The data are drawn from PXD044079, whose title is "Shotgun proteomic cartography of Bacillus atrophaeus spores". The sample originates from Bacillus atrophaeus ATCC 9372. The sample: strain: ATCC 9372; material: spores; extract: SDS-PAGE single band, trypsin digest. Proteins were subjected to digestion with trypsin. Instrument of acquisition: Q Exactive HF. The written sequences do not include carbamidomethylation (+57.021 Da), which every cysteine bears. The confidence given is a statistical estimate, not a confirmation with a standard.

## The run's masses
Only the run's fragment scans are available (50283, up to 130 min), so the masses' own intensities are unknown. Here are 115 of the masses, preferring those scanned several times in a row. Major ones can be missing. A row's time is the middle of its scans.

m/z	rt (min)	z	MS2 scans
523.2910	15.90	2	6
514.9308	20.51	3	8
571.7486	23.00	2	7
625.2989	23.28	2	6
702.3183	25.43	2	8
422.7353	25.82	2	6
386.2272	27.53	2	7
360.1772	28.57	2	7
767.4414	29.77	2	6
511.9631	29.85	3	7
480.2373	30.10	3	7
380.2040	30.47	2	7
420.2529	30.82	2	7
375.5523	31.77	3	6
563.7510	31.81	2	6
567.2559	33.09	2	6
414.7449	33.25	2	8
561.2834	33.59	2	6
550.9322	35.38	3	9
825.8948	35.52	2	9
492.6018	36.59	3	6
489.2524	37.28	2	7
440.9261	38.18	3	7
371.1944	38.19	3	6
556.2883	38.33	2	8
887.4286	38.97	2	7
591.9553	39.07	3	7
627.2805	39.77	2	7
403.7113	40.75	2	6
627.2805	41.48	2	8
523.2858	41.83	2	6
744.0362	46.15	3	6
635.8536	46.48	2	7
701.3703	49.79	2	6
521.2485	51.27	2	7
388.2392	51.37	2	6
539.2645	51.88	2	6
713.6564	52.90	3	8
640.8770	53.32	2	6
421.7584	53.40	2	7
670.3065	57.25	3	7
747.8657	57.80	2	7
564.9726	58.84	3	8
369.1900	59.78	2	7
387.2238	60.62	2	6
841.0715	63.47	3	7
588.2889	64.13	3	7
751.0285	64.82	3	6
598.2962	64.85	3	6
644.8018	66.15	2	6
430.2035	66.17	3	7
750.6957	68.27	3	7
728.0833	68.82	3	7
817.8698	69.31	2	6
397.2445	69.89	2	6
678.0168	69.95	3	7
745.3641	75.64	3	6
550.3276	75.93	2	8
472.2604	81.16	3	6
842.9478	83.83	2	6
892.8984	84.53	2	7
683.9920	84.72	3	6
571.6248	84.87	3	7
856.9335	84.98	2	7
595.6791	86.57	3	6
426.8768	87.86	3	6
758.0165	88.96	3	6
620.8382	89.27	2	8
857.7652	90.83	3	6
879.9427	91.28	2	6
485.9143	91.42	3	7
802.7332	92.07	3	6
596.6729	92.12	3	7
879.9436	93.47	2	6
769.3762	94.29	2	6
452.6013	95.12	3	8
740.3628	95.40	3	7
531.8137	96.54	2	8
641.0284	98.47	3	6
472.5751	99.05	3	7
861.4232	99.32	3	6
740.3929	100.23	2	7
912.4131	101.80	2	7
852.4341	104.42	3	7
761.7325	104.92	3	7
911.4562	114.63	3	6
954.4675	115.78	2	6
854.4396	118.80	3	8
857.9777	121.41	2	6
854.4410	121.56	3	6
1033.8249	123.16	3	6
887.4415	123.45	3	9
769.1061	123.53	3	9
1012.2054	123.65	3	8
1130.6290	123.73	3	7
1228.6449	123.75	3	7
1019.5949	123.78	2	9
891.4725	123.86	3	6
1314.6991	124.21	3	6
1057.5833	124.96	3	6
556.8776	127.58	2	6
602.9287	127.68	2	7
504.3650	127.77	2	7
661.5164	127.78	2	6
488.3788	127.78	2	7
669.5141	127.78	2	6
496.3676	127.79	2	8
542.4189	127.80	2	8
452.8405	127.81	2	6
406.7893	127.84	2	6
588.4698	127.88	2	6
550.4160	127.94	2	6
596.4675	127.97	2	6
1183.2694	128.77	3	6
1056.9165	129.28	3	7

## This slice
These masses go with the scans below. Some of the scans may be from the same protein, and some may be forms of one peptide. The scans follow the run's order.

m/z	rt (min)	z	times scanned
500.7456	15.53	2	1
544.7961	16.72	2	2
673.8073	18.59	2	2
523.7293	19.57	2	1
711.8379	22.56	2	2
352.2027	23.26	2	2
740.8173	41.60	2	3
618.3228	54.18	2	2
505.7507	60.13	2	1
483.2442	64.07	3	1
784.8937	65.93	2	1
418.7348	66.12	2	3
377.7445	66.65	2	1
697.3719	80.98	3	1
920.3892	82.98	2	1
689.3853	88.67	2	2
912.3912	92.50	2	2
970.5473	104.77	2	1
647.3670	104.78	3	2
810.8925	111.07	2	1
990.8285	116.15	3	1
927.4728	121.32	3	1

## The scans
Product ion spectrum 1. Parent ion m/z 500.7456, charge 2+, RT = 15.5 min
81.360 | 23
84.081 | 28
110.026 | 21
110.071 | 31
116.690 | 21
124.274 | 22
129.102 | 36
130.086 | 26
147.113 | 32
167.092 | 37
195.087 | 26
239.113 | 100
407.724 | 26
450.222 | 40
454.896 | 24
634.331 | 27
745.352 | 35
Rank 1: THQAEWTK - very likely, 90%
From: Stage V sporulation germinant protein (BATR1942_09975, A0ABM5LYZ0)
Peak identities:
84.081: Imm-K-NH3
110.071: Imm-H
129.102: y1-H2O
130.086: y1-NH3
147.113: y1
239.113: b2
450.222: y7^2+
634.331: y5
745.352: y6-NH3

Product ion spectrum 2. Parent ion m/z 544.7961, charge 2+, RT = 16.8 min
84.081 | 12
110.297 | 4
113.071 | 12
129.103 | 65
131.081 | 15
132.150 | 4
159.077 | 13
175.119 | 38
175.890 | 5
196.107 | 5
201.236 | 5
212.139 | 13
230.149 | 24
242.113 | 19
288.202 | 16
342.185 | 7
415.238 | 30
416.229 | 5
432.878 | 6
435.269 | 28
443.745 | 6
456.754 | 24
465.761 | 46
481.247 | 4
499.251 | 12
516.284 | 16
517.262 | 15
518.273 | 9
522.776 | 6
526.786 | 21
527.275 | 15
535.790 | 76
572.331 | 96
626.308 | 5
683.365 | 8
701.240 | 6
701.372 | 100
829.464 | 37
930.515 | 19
Rank 1: GTTKEHFIR - near certain, 99%
From: Glycerol kinase (glpK, A0ABM5LU50)
Peak identities:
84.081: Imm-K-NH3
131.081: a2
159.077: b2
175.119: y1
212.139: internal TK-H2O
230.149: internal TK
242.113: b3-H2O
288.202: y2
342.185: y5-H2O^2+
415.238: y6^2+
435.269: y3
456.754: y7-H2O^2+
465.761: y7^2+
499.251: b5-H2O
516.284: y8^2+
517.262: b5
535.790: precursor-H2O^2+
572.331: y4
683.365: y5-H2O
701.372: y5
829.464: y6
930.515: y7

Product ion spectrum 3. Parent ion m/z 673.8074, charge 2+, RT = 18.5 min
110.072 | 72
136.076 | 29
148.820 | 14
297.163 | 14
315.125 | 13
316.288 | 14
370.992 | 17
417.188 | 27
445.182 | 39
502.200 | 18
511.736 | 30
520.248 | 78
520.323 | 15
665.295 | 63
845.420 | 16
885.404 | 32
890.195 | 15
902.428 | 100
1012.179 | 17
Rank 1: SGYHGGQIEREN - very likely, 90%
From: Stage V sporulation germinant protein (BATR1942_09975, A0ABM5LYZ0)
Peak identities:
110.072: Imm-H
136.076: Imm-Y
417.188: a4
445.182: b4
502.200: b5
511.736: y9-NH3^2+
520.248: y9^2+
665.295: precursor-NH3^2+
885.404: y8-NH3
902.428: y8

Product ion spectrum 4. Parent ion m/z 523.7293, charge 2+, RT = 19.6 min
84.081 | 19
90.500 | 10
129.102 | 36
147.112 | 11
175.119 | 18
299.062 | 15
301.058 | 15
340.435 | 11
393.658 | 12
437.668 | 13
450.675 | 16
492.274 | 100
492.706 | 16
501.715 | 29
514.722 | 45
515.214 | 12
Rank 1: no confident match

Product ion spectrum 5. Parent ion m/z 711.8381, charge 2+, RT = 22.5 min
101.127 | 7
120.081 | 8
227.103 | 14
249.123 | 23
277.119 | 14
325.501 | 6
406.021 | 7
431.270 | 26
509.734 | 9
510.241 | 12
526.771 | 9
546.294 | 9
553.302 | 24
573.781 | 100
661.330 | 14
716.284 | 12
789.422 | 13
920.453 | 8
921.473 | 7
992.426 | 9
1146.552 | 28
Rank 1: FEPEMKDDQRK - near certain, 99%
From: Glycerol kinase (glpK, A0ABM5LU50)
Peak identities:
120.081: Imm-F
227.103: internal EP
249.123: a2
277.119: b2
431.270: y3
546.294: y4
573.781: y9^2+
661.330: y5
789.422: y6
920.453: y7
1146.552: y9

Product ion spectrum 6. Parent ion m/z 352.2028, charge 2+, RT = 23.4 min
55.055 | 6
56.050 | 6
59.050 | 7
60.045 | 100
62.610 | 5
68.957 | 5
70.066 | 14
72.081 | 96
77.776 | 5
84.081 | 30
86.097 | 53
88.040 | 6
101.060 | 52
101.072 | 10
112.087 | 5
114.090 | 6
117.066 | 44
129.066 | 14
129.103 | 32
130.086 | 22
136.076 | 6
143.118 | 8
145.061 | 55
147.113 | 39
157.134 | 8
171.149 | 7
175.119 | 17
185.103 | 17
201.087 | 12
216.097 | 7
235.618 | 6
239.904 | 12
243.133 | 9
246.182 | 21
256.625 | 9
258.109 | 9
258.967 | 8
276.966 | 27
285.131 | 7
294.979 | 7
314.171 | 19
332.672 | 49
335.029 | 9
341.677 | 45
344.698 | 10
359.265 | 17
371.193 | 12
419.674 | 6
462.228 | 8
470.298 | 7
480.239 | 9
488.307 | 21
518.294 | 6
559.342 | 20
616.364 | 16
Rank 1: SGAELVK - near certain, 99%
From: Stage V sporulation germinant protein (BATR1942_09975, A0ABM5LYZ0)
Peak identities:
60.045: a1
72.081: Imm-V
84.081: Imm-K-NH3
86.097: Imm-L/I
101.072: internal GA-CO
117.066: a2
129.066: internal GA
129.103: y1-H2O
130.086: y1-NH3
145.061: b2
147.113: y1
201.087: internal AE
216.097: b3
243.133: internal EL
246.182: y2
258.109: internal GAE
314.171: internal AEL
359.265: y3
371.193: internal GAEL
470.298: y4-H2O
488.307: y4
559.342: y5
616.364: y6

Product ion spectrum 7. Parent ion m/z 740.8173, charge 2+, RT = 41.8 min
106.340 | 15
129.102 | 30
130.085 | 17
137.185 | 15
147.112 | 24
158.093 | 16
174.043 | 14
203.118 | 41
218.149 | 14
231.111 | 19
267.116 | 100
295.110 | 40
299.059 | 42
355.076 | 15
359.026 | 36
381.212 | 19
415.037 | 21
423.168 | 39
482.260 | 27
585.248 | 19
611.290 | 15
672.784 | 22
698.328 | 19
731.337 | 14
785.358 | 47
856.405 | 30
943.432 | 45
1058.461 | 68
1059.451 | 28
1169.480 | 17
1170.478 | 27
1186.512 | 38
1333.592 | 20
Rank 1: M(ox)FQDSASSETYAK - near certain, 99%
From: Glycerol kinase (glpK, A0ABM5LU50)
Peak identities:
129.102: y1-H2O
130.085: y1-NH3
147.112: y1
218.149: y2
231.111: b2-CH4SO
267.116: a2
295.110: b2
381.212: y3
423.168: b3
482.260: y4
585.248: y11-NH3^2+
698.328: y6
785.358: y7
856.405: y8
943.432: y9
1058.461: y10
1186.512: y11
1333.592: y12

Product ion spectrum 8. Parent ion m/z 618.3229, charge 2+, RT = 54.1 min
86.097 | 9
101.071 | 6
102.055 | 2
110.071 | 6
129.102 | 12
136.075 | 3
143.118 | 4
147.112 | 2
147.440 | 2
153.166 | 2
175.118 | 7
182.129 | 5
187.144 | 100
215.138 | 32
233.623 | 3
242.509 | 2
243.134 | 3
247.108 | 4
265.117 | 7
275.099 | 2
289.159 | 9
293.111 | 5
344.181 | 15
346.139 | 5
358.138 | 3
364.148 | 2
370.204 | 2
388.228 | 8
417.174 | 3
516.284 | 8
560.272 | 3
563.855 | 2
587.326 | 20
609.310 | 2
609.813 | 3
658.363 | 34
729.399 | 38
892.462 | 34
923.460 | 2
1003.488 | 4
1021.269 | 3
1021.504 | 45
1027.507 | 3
Rank 1: TIEYAAAQVGGR - near certain, 99%
From: Stage V sporulation germinant protein (BATR1942_09975, A0ABM5LYZ0)
Peak identities:
86.097: Imm-L/I
101.071: Imm-Q
102.055: Imm-E
136.075: Imm-Y
175.118: y1
187.144: a2
215.138: b2
243.134: internal IE
265.117: internal EY-CO
289.159: y3
293.111: internal EY
344.181: b3
346.139: internal EYA-H2O
364.148: internal EYA
370.204: internal AAQV
388.228: y4
516.284: y5
560.272: b5-H2O
587.326: y6
609.310: precursor-H2O^2+
609.813: precursor-NH3^2+
658.363: y7
729.399: y8
892.462: y9
1003.488: y10-H2O
1021.504: y10

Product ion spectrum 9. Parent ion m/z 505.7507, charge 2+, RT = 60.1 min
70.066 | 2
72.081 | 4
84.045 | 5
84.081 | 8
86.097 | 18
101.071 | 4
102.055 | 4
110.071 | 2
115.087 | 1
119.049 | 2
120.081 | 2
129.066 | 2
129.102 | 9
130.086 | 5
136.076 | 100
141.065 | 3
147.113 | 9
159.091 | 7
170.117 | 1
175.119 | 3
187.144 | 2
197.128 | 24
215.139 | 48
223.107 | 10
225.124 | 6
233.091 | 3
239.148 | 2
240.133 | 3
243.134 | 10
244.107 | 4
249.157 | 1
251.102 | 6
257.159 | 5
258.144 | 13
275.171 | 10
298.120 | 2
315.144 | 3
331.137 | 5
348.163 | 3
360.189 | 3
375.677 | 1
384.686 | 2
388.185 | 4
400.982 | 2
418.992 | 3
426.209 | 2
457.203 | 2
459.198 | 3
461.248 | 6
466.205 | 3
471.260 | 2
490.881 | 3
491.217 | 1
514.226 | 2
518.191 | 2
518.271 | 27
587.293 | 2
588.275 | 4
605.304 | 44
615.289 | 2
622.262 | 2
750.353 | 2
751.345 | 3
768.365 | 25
Rank 1: ELYSGWQK - near certain, 99%
From: Glycerol kinase (glpK, A0ABM5LU50)
Peak identities:
84.045: Imm-E-H2O
84.081: Imm-K-NH3
86.097: Imm-L/I
101.071: Imm-Q
102.055: a1
129.102: y1-H2O
130.086: y1-NH3
136.076: Imm-Y
147.113: y1
159.091: Imm-W
215.139: a2
223.107: internal YS-CO
225.124: b2-H2O
233.091: internal YS-H2O
243.134: b2
244.107: internal GW
251.102: internal YS
257.159: y2-H2O
258.144: y2-NH3
275.171: y2
315.144: internal WQ
331.137: internal SGW
384.686: y6^2+
388.185: b3-H2O
459.198: internal SGWQ
461.248: y3
518.271: y4
587.293: y5-H2O
588.275: y5-NH3
605.304: y5
750.353: y6-H2O
751.345: y6-NH3
768.365: y6

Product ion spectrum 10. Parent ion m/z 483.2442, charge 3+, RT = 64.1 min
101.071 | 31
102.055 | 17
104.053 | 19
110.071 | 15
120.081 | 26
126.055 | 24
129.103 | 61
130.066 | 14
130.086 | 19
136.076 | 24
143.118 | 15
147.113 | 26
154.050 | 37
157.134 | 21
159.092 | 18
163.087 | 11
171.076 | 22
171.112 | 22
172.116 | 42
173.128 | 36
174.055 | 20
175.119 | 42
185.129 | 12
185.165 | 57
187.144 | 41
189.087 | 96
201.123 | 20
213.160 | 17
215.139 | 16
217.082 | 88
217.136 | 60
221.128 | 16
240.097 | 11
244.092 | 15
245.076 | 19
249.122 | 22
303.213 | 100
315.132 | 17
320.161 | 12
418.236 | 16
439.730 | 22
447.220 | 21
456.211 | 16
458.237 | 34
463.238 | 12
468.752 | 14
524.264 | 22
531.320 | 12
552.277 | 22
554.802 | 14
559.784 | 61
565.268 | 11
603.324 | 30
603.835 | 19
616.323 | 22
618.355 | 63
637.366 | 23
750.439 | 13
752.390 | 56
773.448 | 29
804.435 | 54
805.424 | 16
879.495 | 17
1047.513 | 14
Rank 1: SEIADQWSLDKR - near certain, 99%
From: Glycerol kinase (glpK, A0ABM5LU50)
Peak identities:
101.071: Imm-Q
102.055: Imm-E
159.092: Imm-W
175.119: y1
189.087: a2
217.082: b2
303.213: y2
315.132: internal ADQ
418.236: y3
458.237: y7-NH3^2+
524.264: y8^2+
531.320: y4
559.784: y9^2+
616.323: y10^2+
618.355: y5
804.435: y6
1047.513: y8

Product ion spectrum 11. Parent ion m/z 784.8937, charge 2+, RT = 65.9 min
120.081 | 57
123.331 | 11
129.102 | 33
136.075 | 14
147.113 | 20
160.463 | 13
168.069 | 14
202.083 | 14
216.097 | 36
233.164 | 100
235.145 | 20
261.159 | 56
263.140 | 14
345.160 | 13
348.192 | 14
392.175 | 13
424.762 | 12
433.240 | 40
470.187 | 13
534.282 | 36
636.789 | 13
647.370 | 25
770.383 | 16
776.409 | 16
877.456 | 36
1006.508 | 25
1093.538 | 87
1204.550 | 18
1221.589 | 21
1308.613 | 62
Rank 1: LFSQSETELTGQTK - near certain, 99%
From: Factor required for cytochrome c synthesis (BATR1942_09450, A0ABM5LYL7)
Peak identities:
120.081: Imm-F
129.102: y1-H2O
147.113: y1
216.097: internal SQ
233.164: a2
261.159: b2
348.192: b3
433.240: y4
534.282: y5
647.370: y6
776.409: y7
877.456: y8
1006.508: y9
1093.538: y10
1204.550: y11-NH3
1221.589: y11
1308.613: y12

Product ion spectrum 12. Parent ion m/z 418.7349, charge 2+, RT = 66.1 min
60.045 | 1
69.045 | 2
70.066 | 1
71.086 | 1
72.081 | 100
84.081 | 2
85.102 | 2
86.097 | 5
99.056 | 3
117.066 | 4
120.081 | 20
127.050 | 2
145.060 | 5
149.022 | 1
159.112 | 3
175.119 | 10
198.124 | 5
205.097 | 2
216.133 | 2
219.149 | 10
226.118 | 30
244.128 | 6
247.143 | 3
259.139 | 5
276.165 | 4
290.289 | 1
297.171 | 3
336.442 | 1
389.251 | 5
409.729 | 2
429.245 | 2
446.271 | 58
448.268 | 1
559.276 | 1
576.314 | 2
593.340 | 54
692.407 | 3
Rank 1: GSVFGLTR - near certain, 99%
From: Glycerol kinase (glpK, A0ABM5LU50)
Peak identities:
60.045: Imm-S
72.081: Imm-V
86.097: Imm-L/I
117.066: a2
120.081: Imm-F
127.050: b2-H2O
145.060: b2
175.119: y1
205.097: internal FG
216.133: a3
219.149: internal VF-CO
226.118: b3-H2O
244.128: b3
247.143: internal VF
259.139: y2-NH3
276.165: y2
297.171: y5^2+
389.251: y3
409.729: precursor-H2O^2+
429.245: y4-NH3
446.271: y4
576.314: y5-NH3
593.340: y5
692.407: y6

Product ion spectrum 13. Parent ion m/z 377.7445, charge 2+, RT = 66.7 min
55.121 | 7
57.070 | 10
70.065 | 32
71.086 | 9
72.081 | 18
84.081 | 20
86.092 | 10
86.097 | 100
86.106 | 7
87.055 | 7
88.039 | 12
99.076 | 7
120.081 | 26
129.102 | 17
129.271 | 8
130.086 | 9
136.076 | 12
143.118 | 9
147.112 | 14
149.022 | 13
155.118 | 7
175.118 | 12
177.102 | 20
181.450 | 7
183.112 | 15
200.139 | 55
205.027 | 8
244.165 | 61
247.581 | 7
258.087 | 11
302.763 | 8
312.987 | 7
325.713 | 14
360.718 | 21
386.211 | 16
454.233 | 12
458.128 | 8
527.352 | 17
Rank 1: NLGLLPK - very likely, 90%
From: TIGR01741 family protein (BATR1942_00955, A0ABN3Z5G2)
Peak identities:
70.065: Imm-P
84.081: Imm-K-NH3
86.097: Imm-L/I
87.055: a1
129.102: y1-H2O
130.086: y1-NH3
147.112: y1
200.139: a2
244.165: y2
527.352: y5

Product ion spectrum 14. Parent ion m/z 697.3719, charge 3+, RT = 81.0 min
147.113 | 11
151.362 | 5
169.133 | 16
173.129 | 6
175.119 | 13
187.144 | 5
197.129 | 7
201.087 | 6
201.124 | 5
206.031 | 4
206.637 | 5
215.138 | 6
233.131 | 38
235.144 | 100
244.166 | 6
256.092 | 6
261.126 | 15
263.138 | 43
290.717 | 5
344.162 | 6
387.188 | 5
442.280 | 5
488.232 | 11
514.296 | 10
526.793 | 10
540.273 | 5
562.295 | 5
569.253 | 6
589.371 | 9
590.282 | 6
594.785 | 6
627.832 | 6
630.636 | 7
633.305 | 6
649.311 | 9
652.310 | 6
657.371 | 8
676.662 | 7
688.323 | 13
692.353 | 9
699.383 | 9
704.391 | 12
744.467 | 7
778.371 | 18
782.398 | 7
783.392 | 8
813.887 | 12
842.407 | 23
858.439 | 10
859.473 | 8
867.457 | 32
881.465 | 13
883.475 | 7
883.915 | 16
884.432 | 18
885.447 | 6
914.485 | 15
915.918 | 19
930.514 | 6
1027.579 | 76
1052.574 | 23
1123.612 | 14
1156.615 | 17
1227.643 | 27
Rank 1: YVLTDTGLAEPADQKELVK - near certain, 99%
From: Factor required for cytochrome c synthesis (BATR1942_09450, A0ABM5LYL7)
Peak identities:
147.113: y1
235.144: a2
263.138: b2
387.188: internal DTGL
514.296: y9^2+
540.273: internal PADQK
699.383: y13^2+
744.467: y6
859.473: y7
914.485: y17^2+
930.514: y8
1027.579: y9
1156.615: y10
1227.643: y11
Probable second peptide in the scan: M(ox)LM(ox)GAGDEMAGKYDLTSLR [z=3] - y1 175.119, b2 261.126, y6 704.391, y7 867.457, y9 1052.574, y10 1123.612

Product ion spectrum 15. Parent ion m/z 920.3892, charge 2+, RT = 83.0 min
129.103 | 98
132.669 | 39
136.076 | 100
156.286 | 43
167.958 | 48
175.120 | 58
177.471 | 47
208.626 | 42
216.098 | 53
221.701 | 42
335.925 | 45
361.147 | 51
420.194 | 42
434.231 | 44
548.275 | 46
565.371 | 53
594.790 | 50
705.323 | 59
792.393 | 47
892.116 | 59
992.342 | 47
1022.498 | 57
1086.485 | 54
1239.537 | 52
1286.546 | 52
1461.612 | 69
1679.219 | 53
Rank 1: NTYGTGCFM(ox)LMNTGEK - very likely, 90%
From: Glycerol kinase (glpK, A0ABM5LU50)
Peak identities:
129.103: y1-H2O
136.076: Imm-Y
216.098: b2
361.147: b3-H2O
434.231: y4
548.275: y5
792.393: y7
1022.498: y9-CH4SO
1086.485: y9
1286.546: y11-NH3
1461.612: y13

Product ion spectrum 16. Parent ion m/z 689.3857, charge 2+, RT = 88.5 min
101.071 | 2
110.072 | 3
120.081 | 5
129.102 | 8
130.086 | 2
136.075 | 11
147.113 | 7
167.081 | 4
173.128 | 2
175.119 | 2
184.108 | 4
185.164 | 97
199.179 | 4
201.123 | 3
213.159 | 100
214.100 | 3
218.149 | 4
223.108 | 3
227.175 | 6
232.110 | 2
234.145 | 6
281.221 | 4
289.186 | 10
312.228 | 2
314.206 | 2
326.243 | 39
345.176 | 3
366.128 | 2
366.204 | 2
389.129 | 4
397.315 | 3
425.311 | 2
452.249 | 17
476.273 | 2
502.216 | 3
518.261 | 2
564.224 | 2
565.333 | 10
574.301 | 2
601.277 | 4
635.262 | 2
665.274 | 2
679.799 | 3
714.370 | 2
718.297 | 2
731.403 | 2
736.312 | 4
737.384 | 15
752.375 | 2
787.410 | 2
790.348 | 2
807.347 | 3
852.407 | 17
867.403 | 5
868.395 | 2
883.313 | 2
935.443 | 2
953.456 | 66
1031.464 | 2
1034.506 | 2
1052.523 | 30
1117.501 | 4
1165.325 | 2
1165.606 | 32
Rank 1: VILVTDGDIYAAK - near certain, 99%
From: Stage V sporulation germinant protein (BATR1942_09975, A0ABM5LYZ0)
Peak identities:
129.102: y1-H2O
130.086: y1-NH3
136.075: Imm-Y
147.113: y1
185.164: a2
199.179: internal IL-CO
201.123: y2-NH3
213.159: b2
218.149: y2
227.175: internal IL
289.186: y3
314.206: internal LVT
326.243: b3
389.129: internal TDGD
397.315: a4
425.311: b4
452.249: y4
565.333: y5
574.301: y11-H2O^2+
737.384: y7
852.407: y8
935.443: y9-H2O
953.456: y9
1034.506: y10-H2O
1052.523: y10
1165.606: y11
Probable second peptide in the scan: QMSYDEFLESK [z=2] - y2 234.145, y4 476.273, y6 752.375, y7 867.403, y9 1117.501

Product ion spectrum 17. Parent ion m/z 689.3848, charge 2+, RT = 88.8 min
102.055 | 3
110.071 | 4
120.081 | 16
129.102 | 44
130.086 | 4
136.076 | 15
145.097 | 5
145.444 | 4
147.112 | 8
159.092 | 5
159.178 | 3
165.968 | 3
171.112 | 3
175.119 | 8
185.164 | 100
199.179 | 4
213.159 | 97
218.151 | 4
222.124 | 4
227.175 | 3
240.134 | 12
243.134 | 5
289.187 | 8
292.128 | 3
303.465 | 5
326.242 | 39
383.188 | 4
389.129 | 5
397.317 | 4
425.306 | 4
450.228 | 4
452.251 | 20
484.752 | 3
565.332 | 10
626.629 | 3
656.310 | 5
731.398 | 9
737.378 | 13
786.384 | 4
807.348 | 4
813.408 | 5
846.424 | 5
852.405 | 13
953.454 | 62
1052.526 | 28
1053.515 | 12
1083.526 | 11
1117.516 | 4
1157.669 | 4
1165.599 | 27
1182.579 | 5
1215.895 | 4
The same precursor as scan 16 and at about the same time. The peaks in common include that scan's y3, y4, y5, y7, y8, y9, y10 and y11.
Rank 1: VILVTDGDIYAAK - near certain, 99%
From: Stage V sporulation germinant protein (BATR1942_09975, A0ABM5LYZ0)
Peak identities:
129.102: y1-H2O
130.086: y1-NH3
136.076: Imm-Y
147.112: y1
185.164: a2
199.179: internal IL-CO
213.159: b2
218.151: y2
227.175: internal IL
289.187: y3
326.242: b3
389.129: internal TDGD
397.317: a4
425.306: b4
452.251: y4
565.332: y5
737.378: y7
852.405: y8
953.454: y9
1052.526: y10
1165.599: y11

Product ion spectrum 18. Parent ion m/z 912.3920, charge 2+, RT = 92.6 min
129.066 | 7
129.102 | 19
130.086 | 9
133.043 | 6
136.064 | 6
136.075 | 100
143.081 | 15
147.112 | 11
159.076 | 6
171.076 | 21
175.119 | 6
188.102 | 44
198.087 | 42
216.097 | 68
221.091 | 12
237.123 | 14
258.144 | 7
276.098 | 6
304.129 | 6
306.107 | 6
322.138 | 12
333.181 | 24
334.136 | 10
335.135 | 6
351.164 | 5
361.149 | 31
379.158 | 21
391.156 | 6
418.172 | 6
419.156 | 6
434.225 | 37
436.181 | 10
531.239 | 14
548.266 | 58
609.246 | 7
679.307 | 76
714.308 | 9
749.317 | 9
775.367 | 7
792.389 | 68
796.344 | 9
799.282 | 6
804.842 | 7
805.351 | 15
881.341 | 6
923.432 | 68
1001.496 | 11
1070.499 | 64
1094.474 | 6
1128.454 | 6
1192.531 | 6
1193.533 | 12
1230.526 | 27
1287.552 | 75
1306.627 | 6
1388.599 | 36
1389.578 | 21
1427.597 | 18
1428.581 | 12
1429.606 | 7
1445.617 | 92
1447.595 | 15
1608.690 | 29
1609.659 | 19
Compared with scan 15, the neutral mass is about 15.99 Da lighter. Recurring here: scan 15's b2, y4, y5 and y7. Shifted by that mass: that scan's y9 to 1070.499, y13 to 1445.617.
Rank 1: NTYGTGCFMLMNTGEK - near certain, 99%
From: Glycerol kinase (glpK, A0ABM5LU50)
Peak identities:
129.102: y1-H2O
130.086: y1-NH3
133.043: Imm-C(cam)
136.075: Imm-Y
147.112: y1
159.076: internal GT
188.102: a2
198.087: b2-H2O
216.097: b2
221.091: internal YG
258.144: y2-H2O
304.129: internal TYG-H2O
322.138: internal TYG
351.164: a3
361.149: b3-H2O
379.158: b3
418.172: b4-H2O
419.156: b4-NH3
434.225: y4
436.181: b4
531.239: y5-NH3
548.266: y5
679.307: y6
714.308: y13-H2O^2+
775.367: y7-NH3
792.389: y7
804.842: y14^2+
923.432: y8
1070.499: y9
1128.454: b10-NH3
1230.526: y10
1287.552: y11
1388.599: y12
1427.597: y13-H2O
1428.581: y13-NH3
1445.617: y13
1608.690: y14

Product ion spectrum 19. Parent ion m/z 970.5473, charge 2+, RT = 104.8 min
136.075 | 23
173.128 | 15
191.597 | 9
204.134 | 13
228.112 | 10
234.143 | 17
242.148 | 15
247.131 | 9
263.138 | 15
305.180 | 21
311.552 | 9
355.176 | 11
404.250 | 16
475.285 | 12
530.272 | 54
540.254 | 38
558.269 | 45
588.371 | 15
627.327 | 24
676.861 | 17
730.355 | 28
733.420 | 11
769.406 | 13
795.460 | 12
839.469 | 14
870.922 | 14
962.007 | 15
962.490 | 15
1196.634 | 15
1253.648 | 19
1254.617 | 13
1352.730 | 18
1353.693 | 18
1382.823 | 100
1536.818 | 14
Rank 1: YVASHPSIEVLGVIAVASK - near certain, 99%
From: Stage V sporulation germinant protein (BATR1942_09975, A0ABM5LYZ0)
Peak identities:
136.075: Imm-Y
234.143: y2
242.148: internal AVA
263.138: b2
305.180: y3
404.250: y4
475.285: y5
530.272: a5
540.254: b5-H2O
558.269: b5
588.371: y6
627.327: b12^2+
676.861: b13^2+
795.460: y16-NH3^2+
839.469: y17^2+
1196.634: b11
1253.648: b12
1352.730: b13
1382.823: y14
1536.818: b15

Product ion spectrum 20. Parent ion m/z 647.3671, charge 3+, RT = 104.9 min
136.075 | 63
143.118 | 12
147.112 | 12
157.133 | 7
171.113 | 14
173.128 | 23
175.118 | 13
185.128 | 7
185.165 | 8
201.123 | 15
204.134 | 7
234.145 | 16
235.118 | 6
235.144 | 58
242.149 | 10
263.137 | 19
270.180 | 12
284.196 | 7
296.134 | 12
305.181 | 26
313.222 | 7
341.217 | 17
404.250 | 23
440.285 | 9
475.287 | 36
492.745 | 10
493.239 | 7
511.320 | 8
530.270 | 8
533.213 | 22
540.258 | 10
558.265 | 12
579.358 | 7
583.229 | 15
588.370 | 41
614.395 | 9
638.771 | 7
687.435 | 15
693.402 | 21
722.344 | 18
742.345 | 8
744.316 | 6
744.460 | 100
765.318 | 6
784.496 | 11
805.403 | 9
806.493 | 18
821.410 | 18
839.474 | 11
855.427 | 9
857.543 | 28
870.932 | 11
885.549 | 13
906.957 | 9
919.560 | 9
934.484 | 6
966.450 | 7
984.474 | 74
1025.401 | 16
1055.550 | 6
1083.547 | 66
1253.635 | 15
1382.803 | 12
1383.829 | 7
Same neutral mass as scan 19, at another charge and at about the same time. Recurring here: that scan's b12, y2, y3, y4, y5, y6, y14 and y17^2+.
Rank 1: YVASHPSIEVLGVIAVASK - near certain, 99%
From: Stage V sporulation germinant protein (BATR1942_09975, A0ABM5LYZ0)
Peak identities:
136.075: Imm-Y
143.118: internal VA-CO
147.112: y1
157.133: internal IA-CO
171.113: internal VA
173.128: internal SI-CO
185.128: internal IA
201.123: internal SI
234.145: y2
235.118: internal HP
235.144: a2
242.149: internal AVA
263.137: b2
270.180: internal VLG
284.196: internal VIA
296.134: internal ASH
305.181: y3
341.217: internal GVIA
404.250: y4
475.287: y5
492.745: b9^2+
530.270: a5
540.258: b5-H2O
558.265: b5
588.370: y6
687.435: y7
742.345: b7
744.460: y8
839.474: y17^2+
855.427: b8
857.543: y9
966.450: b9-H2O
984.474: b9
1055.550: a10
1083.547: b10
1253.635: b12
1382.803: y14

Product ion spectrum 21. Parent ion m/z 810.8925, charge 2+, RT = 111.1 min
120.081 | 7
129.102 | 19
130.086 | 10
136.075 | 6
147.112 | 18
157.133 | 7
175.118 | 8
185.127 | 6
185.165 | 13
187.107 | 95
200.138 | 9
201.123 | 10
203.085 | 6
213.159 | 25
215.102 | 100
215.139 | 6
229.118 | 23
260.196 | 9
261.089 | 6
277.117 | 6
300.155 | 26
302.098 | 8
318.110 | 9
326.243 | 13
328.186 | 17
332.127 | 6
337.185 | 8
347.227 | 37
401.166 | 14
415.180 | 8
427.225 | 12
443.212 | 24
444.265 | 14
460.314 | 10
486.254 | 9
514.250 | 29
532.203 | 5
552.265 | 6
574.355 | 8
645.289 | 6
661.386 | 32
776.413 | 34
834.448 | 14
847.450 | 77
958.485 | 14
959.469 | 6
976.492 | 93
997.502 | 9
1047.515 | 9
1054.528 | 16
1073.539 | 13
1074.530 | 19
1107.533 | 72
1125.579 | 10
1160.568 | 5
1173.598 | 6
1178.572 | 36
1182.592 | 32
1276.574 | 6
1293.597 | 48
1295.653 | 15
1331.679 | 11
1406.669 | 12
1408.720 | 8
Rank 1: DVLDAMEADSNISLK - near certain, 99%
From: Glycerol kinase (glpK, A0ABM5LU50)
Peak identities:
129.102: y1-H2O
130.086: y1-NH3
147.112: y1
187.107: a2
201.123: internal IS
203.085: internal AM
215.102: b2
229.118: internal LD
260.196: y2
261.089: internal ME
300.155: internal LDA
318.110: internal DAM
328.186: b3
332.127: internal AME
347.227: y3
443.212: b4
460.314: y4
486.254: a5
514.250: b5
574.355: y5
645.289: b6
661.386: y6
776.413: y7
847.450: y8
958.485: y9-H2O
959.469: y9-NH3
976.492: y9
1107.533: y10
1160.568: y11-H2O
1178.572: y11
1276.574: y12-NH3
1293.597: y12
1406.669: y13
Probable second peptide in the scan: IVILGAGYGGLMTVTR [z=2] - y1 175.118, b2 213.159, b3 326.243, y8 834.448, y10 1054.528, y12 1182.592

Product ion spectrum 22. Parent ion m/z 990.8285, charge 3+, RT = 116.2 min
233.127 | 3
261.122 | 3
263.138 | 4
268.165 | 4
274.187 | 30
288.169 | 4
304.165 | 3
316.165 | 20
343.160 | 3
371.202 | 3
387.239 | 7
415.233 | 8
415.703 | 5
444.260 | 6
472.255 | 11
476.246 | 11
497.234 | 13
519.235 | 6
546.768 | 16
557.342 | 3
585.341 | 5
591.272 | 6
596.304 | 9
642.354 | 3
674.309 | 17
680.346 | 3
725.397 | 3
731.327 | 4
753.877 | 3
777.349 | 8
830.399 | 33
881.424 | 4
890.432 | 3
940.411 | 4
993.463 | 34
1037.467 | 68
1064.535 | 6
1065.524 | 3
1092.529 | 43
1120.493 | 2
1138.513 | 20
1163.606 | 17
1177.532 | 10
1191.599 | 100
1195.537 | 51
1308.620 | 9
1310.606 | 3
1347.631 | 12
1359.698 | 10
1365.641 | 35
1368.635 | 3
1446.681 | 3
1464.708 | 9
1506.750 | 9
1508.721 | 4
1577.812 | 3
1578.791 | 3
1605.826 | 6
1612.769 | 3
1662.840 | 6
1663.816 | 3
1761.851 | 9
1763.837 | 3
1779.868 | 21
Rank 1: RVDSTDGVYVVPAFVGLGTPYWDSDVR - near certain, 99%
From: Glycerol kinase (glpK, A0ABM5LU50)
Peak identities:
233.127: internal PY-CO
261.122: internal PY
263.138: internal VY
268.165: internal VPA
274.187: y2
304.165: internal FVG
316.165: internal PAF
371.202: b3
415.233: internal VPAF
415.703: b8^2+
472.255: internal PAFVG
476.246: y4
497.234: b9^2+
519.235: y8^2+
546.768: b10^2+
585.341: internal PAFVGL
591.272: y5
596.304: b11^2+
674.309: b6
680.346: b13^2+
731.327: b7
753.877: b14^2+
777.349: y6
830.399: b8
881.424: y16-H2O^2+
890.432: y16^2+
940.411: y7
993.463: b9
1037.467: y8
1064.535: a10
1092.529: b10
1120.493: y9-H2O
1138.513: y9
1163.606: a11
1177.532: y10-H2O
1191.599: b11
1195.537: y10
1308.620: y11
1347.631: y12-H2O
1359.698: b13
1365.641: y12
1464.708: y13
1506.750: b14
1605.826: b15
1662.840: b16
1761.851: y16-H2O
1779.868: y16

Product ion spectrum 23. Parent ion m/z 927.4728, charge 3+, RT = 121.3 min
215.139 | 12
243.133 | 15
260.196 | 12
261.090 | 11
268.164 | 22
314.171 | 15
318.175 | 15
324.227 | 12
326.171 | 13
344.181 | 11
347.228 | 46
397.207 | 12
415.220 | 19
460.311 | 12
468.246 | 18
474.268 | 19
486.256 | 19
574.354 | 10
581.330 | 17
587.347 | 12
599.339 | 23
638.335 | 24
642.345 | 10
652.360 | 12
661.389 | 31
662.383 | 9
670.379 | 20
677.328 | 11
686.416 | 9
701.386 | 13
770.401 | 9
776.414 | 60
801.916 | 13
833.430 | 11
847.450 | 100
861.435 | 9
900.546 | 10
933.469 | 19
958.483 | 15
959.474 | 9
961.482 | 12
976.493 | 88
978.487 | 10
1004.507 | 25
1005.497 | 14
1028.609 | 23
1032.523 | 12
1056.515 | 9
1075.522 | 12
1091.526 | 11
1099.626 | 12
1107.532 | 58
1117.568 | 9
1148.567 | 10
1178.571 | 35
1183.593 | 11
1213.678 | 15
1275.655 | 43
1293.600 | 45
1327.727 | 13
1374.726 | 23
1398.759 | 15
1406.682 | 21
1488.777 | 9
Against scan 21, this peptide measures about 1159.63 Da heavier. The peaks in common include scan 21's y6, y7, y8, y9, y10, y11, y12 and y13. Moved by the same mass: scan 21's b2 to 1374.726 (b13 here).
Rank 1: ATLEALAYQAKDVLDAMEADSNISLK - near certain, 99%
From: Glycerol kinase (glpK, A0ABM5LU50)
Peak identities:
243.133: internal LE
260.196: y2
261.090: internal ME
268.164: b3-H2O
314.171: internal LEA
347.228: y3
397.207: b4-H2O
415.220: b4
460.311: y4
468.246: b5-H2O
486.256: b5
574.354: y5
581.330: b6-H2O
599.339: b6
638.335: b12^2+
652.360: b7-H2O
661.389: y6
670.379: b7
776.414: y7
801.916: b15^2+
833.430: b8
847.450: y8
958.483: y9-H2O
959.474: y9-NH3
976.493: y9
1032.523: b10
1091.526: y20^2+
1107.532: y10
1178.571: y11
1183.593: y22^2+
1275.655: b12
1293.600: y12
1374.726: b13
1406.682: y13
Probable second peptide in the scan: ITEIANNAGATIVIGVGGGK [z=2] - b2 215.139, y4 318.175, b3 344.181, y6 474.268, y7 587.347, b6 642.345, y8 686.416, y10 900.546, y12 1028.609, y15 1327.727, y16 1398.759

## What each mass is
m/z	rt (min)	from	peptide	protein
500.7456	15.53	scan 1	THQAEWTK	Stage V sporulation germinant protein (A0ABM5LYZ0)
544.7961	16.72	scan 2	GTTKEHFIR	glpK
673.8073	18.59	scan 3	SGYHGGQIEREN	Stage V sporulation germinant protein (A0ABM5LYZ0)
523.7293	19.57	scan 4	unknown	-
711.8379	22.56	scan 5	FEPEMKDDQRK	glpK
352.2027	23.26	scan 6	SGAELVK	Stage V sporulation germinant protein (A0ABM5LYZ0)
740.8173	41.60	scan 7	M(ox)FQDSASSETYAK	glpK
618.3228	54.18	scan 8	TIEYAAAQVGGR	Stage V sporulation germinant protein (A0ABM5LYZ0)
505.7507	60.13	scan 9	ELYSGWQK	glpK
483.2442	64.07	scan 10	SEIADQWSLDKR	glpK
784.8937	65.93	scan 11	LFSQSETELTGQTK	Factor required for cytochrome c synthesis (A0ABM5LYL7)
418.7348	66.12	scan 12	GSVFGLTR	glpK
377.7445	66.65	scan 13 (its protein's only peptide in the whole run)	NLGLLPK	TIGR01741 family protein (A0ABN3Z5G2) (rests on one peptide)
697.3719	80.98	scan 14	YVLTDTGLAEPADQKELVK	Factor required for cytochrome c synthesis (A0ABM5LYL7)
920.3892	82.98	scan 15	NTYGTGCFM(ox)LMNTGEK	glpK
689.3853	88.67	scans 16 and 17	VILVTDGDIYAAK	Stage V sporulation germinant protein (A0ABM5LYZ0)
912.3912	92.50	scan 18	NTYGTGCFMLMNTGEK	glpK
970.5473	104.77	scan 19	YVASHPSIEVLGVIAVASK	Stage V sporulation germinant protein (A0ABM5LYZ0)
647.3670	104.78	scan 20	YVASHPSIEVLGVIAVASK	Stage V sporulation germinant protein (A0ABM5LYZ0)
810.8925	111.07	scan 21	DVLDAMEADSNISLK	glpK
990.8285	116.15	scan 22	RVDSTDGVYVVPAFVGLGTPYWDSDVR	glpK
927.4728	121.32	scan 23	ATLEALAYQAKDVLDAMEADSNISLK	glpK

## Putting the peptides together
- Scans 1, 3, 6, 8, 16, 17, 19 and 20: 6 peptides of Stage V sporulation germinant protein (BATR1942_09975, A0ABM5LYZ0). These scans cover residues 7-31, 44-50, 81-107 and 185-196 of its 196 residues.
- Scans 2, 5, 7, 9, 10, 12, 15, 18, 21, 22 and 23: 10 peptides of Glycerol kinase (glpK, A0ABM5LU50). These scans cover residues 262-277, 321-403 and 457-487 of its 496 residues.
- Scans 11 and 14: 2 peptides of Factor required for cytochrome c synthesis (BATR1942_09450, A0ABM5LYL7). These scans cover residues 167-180 and 521-539 of its 542 residues.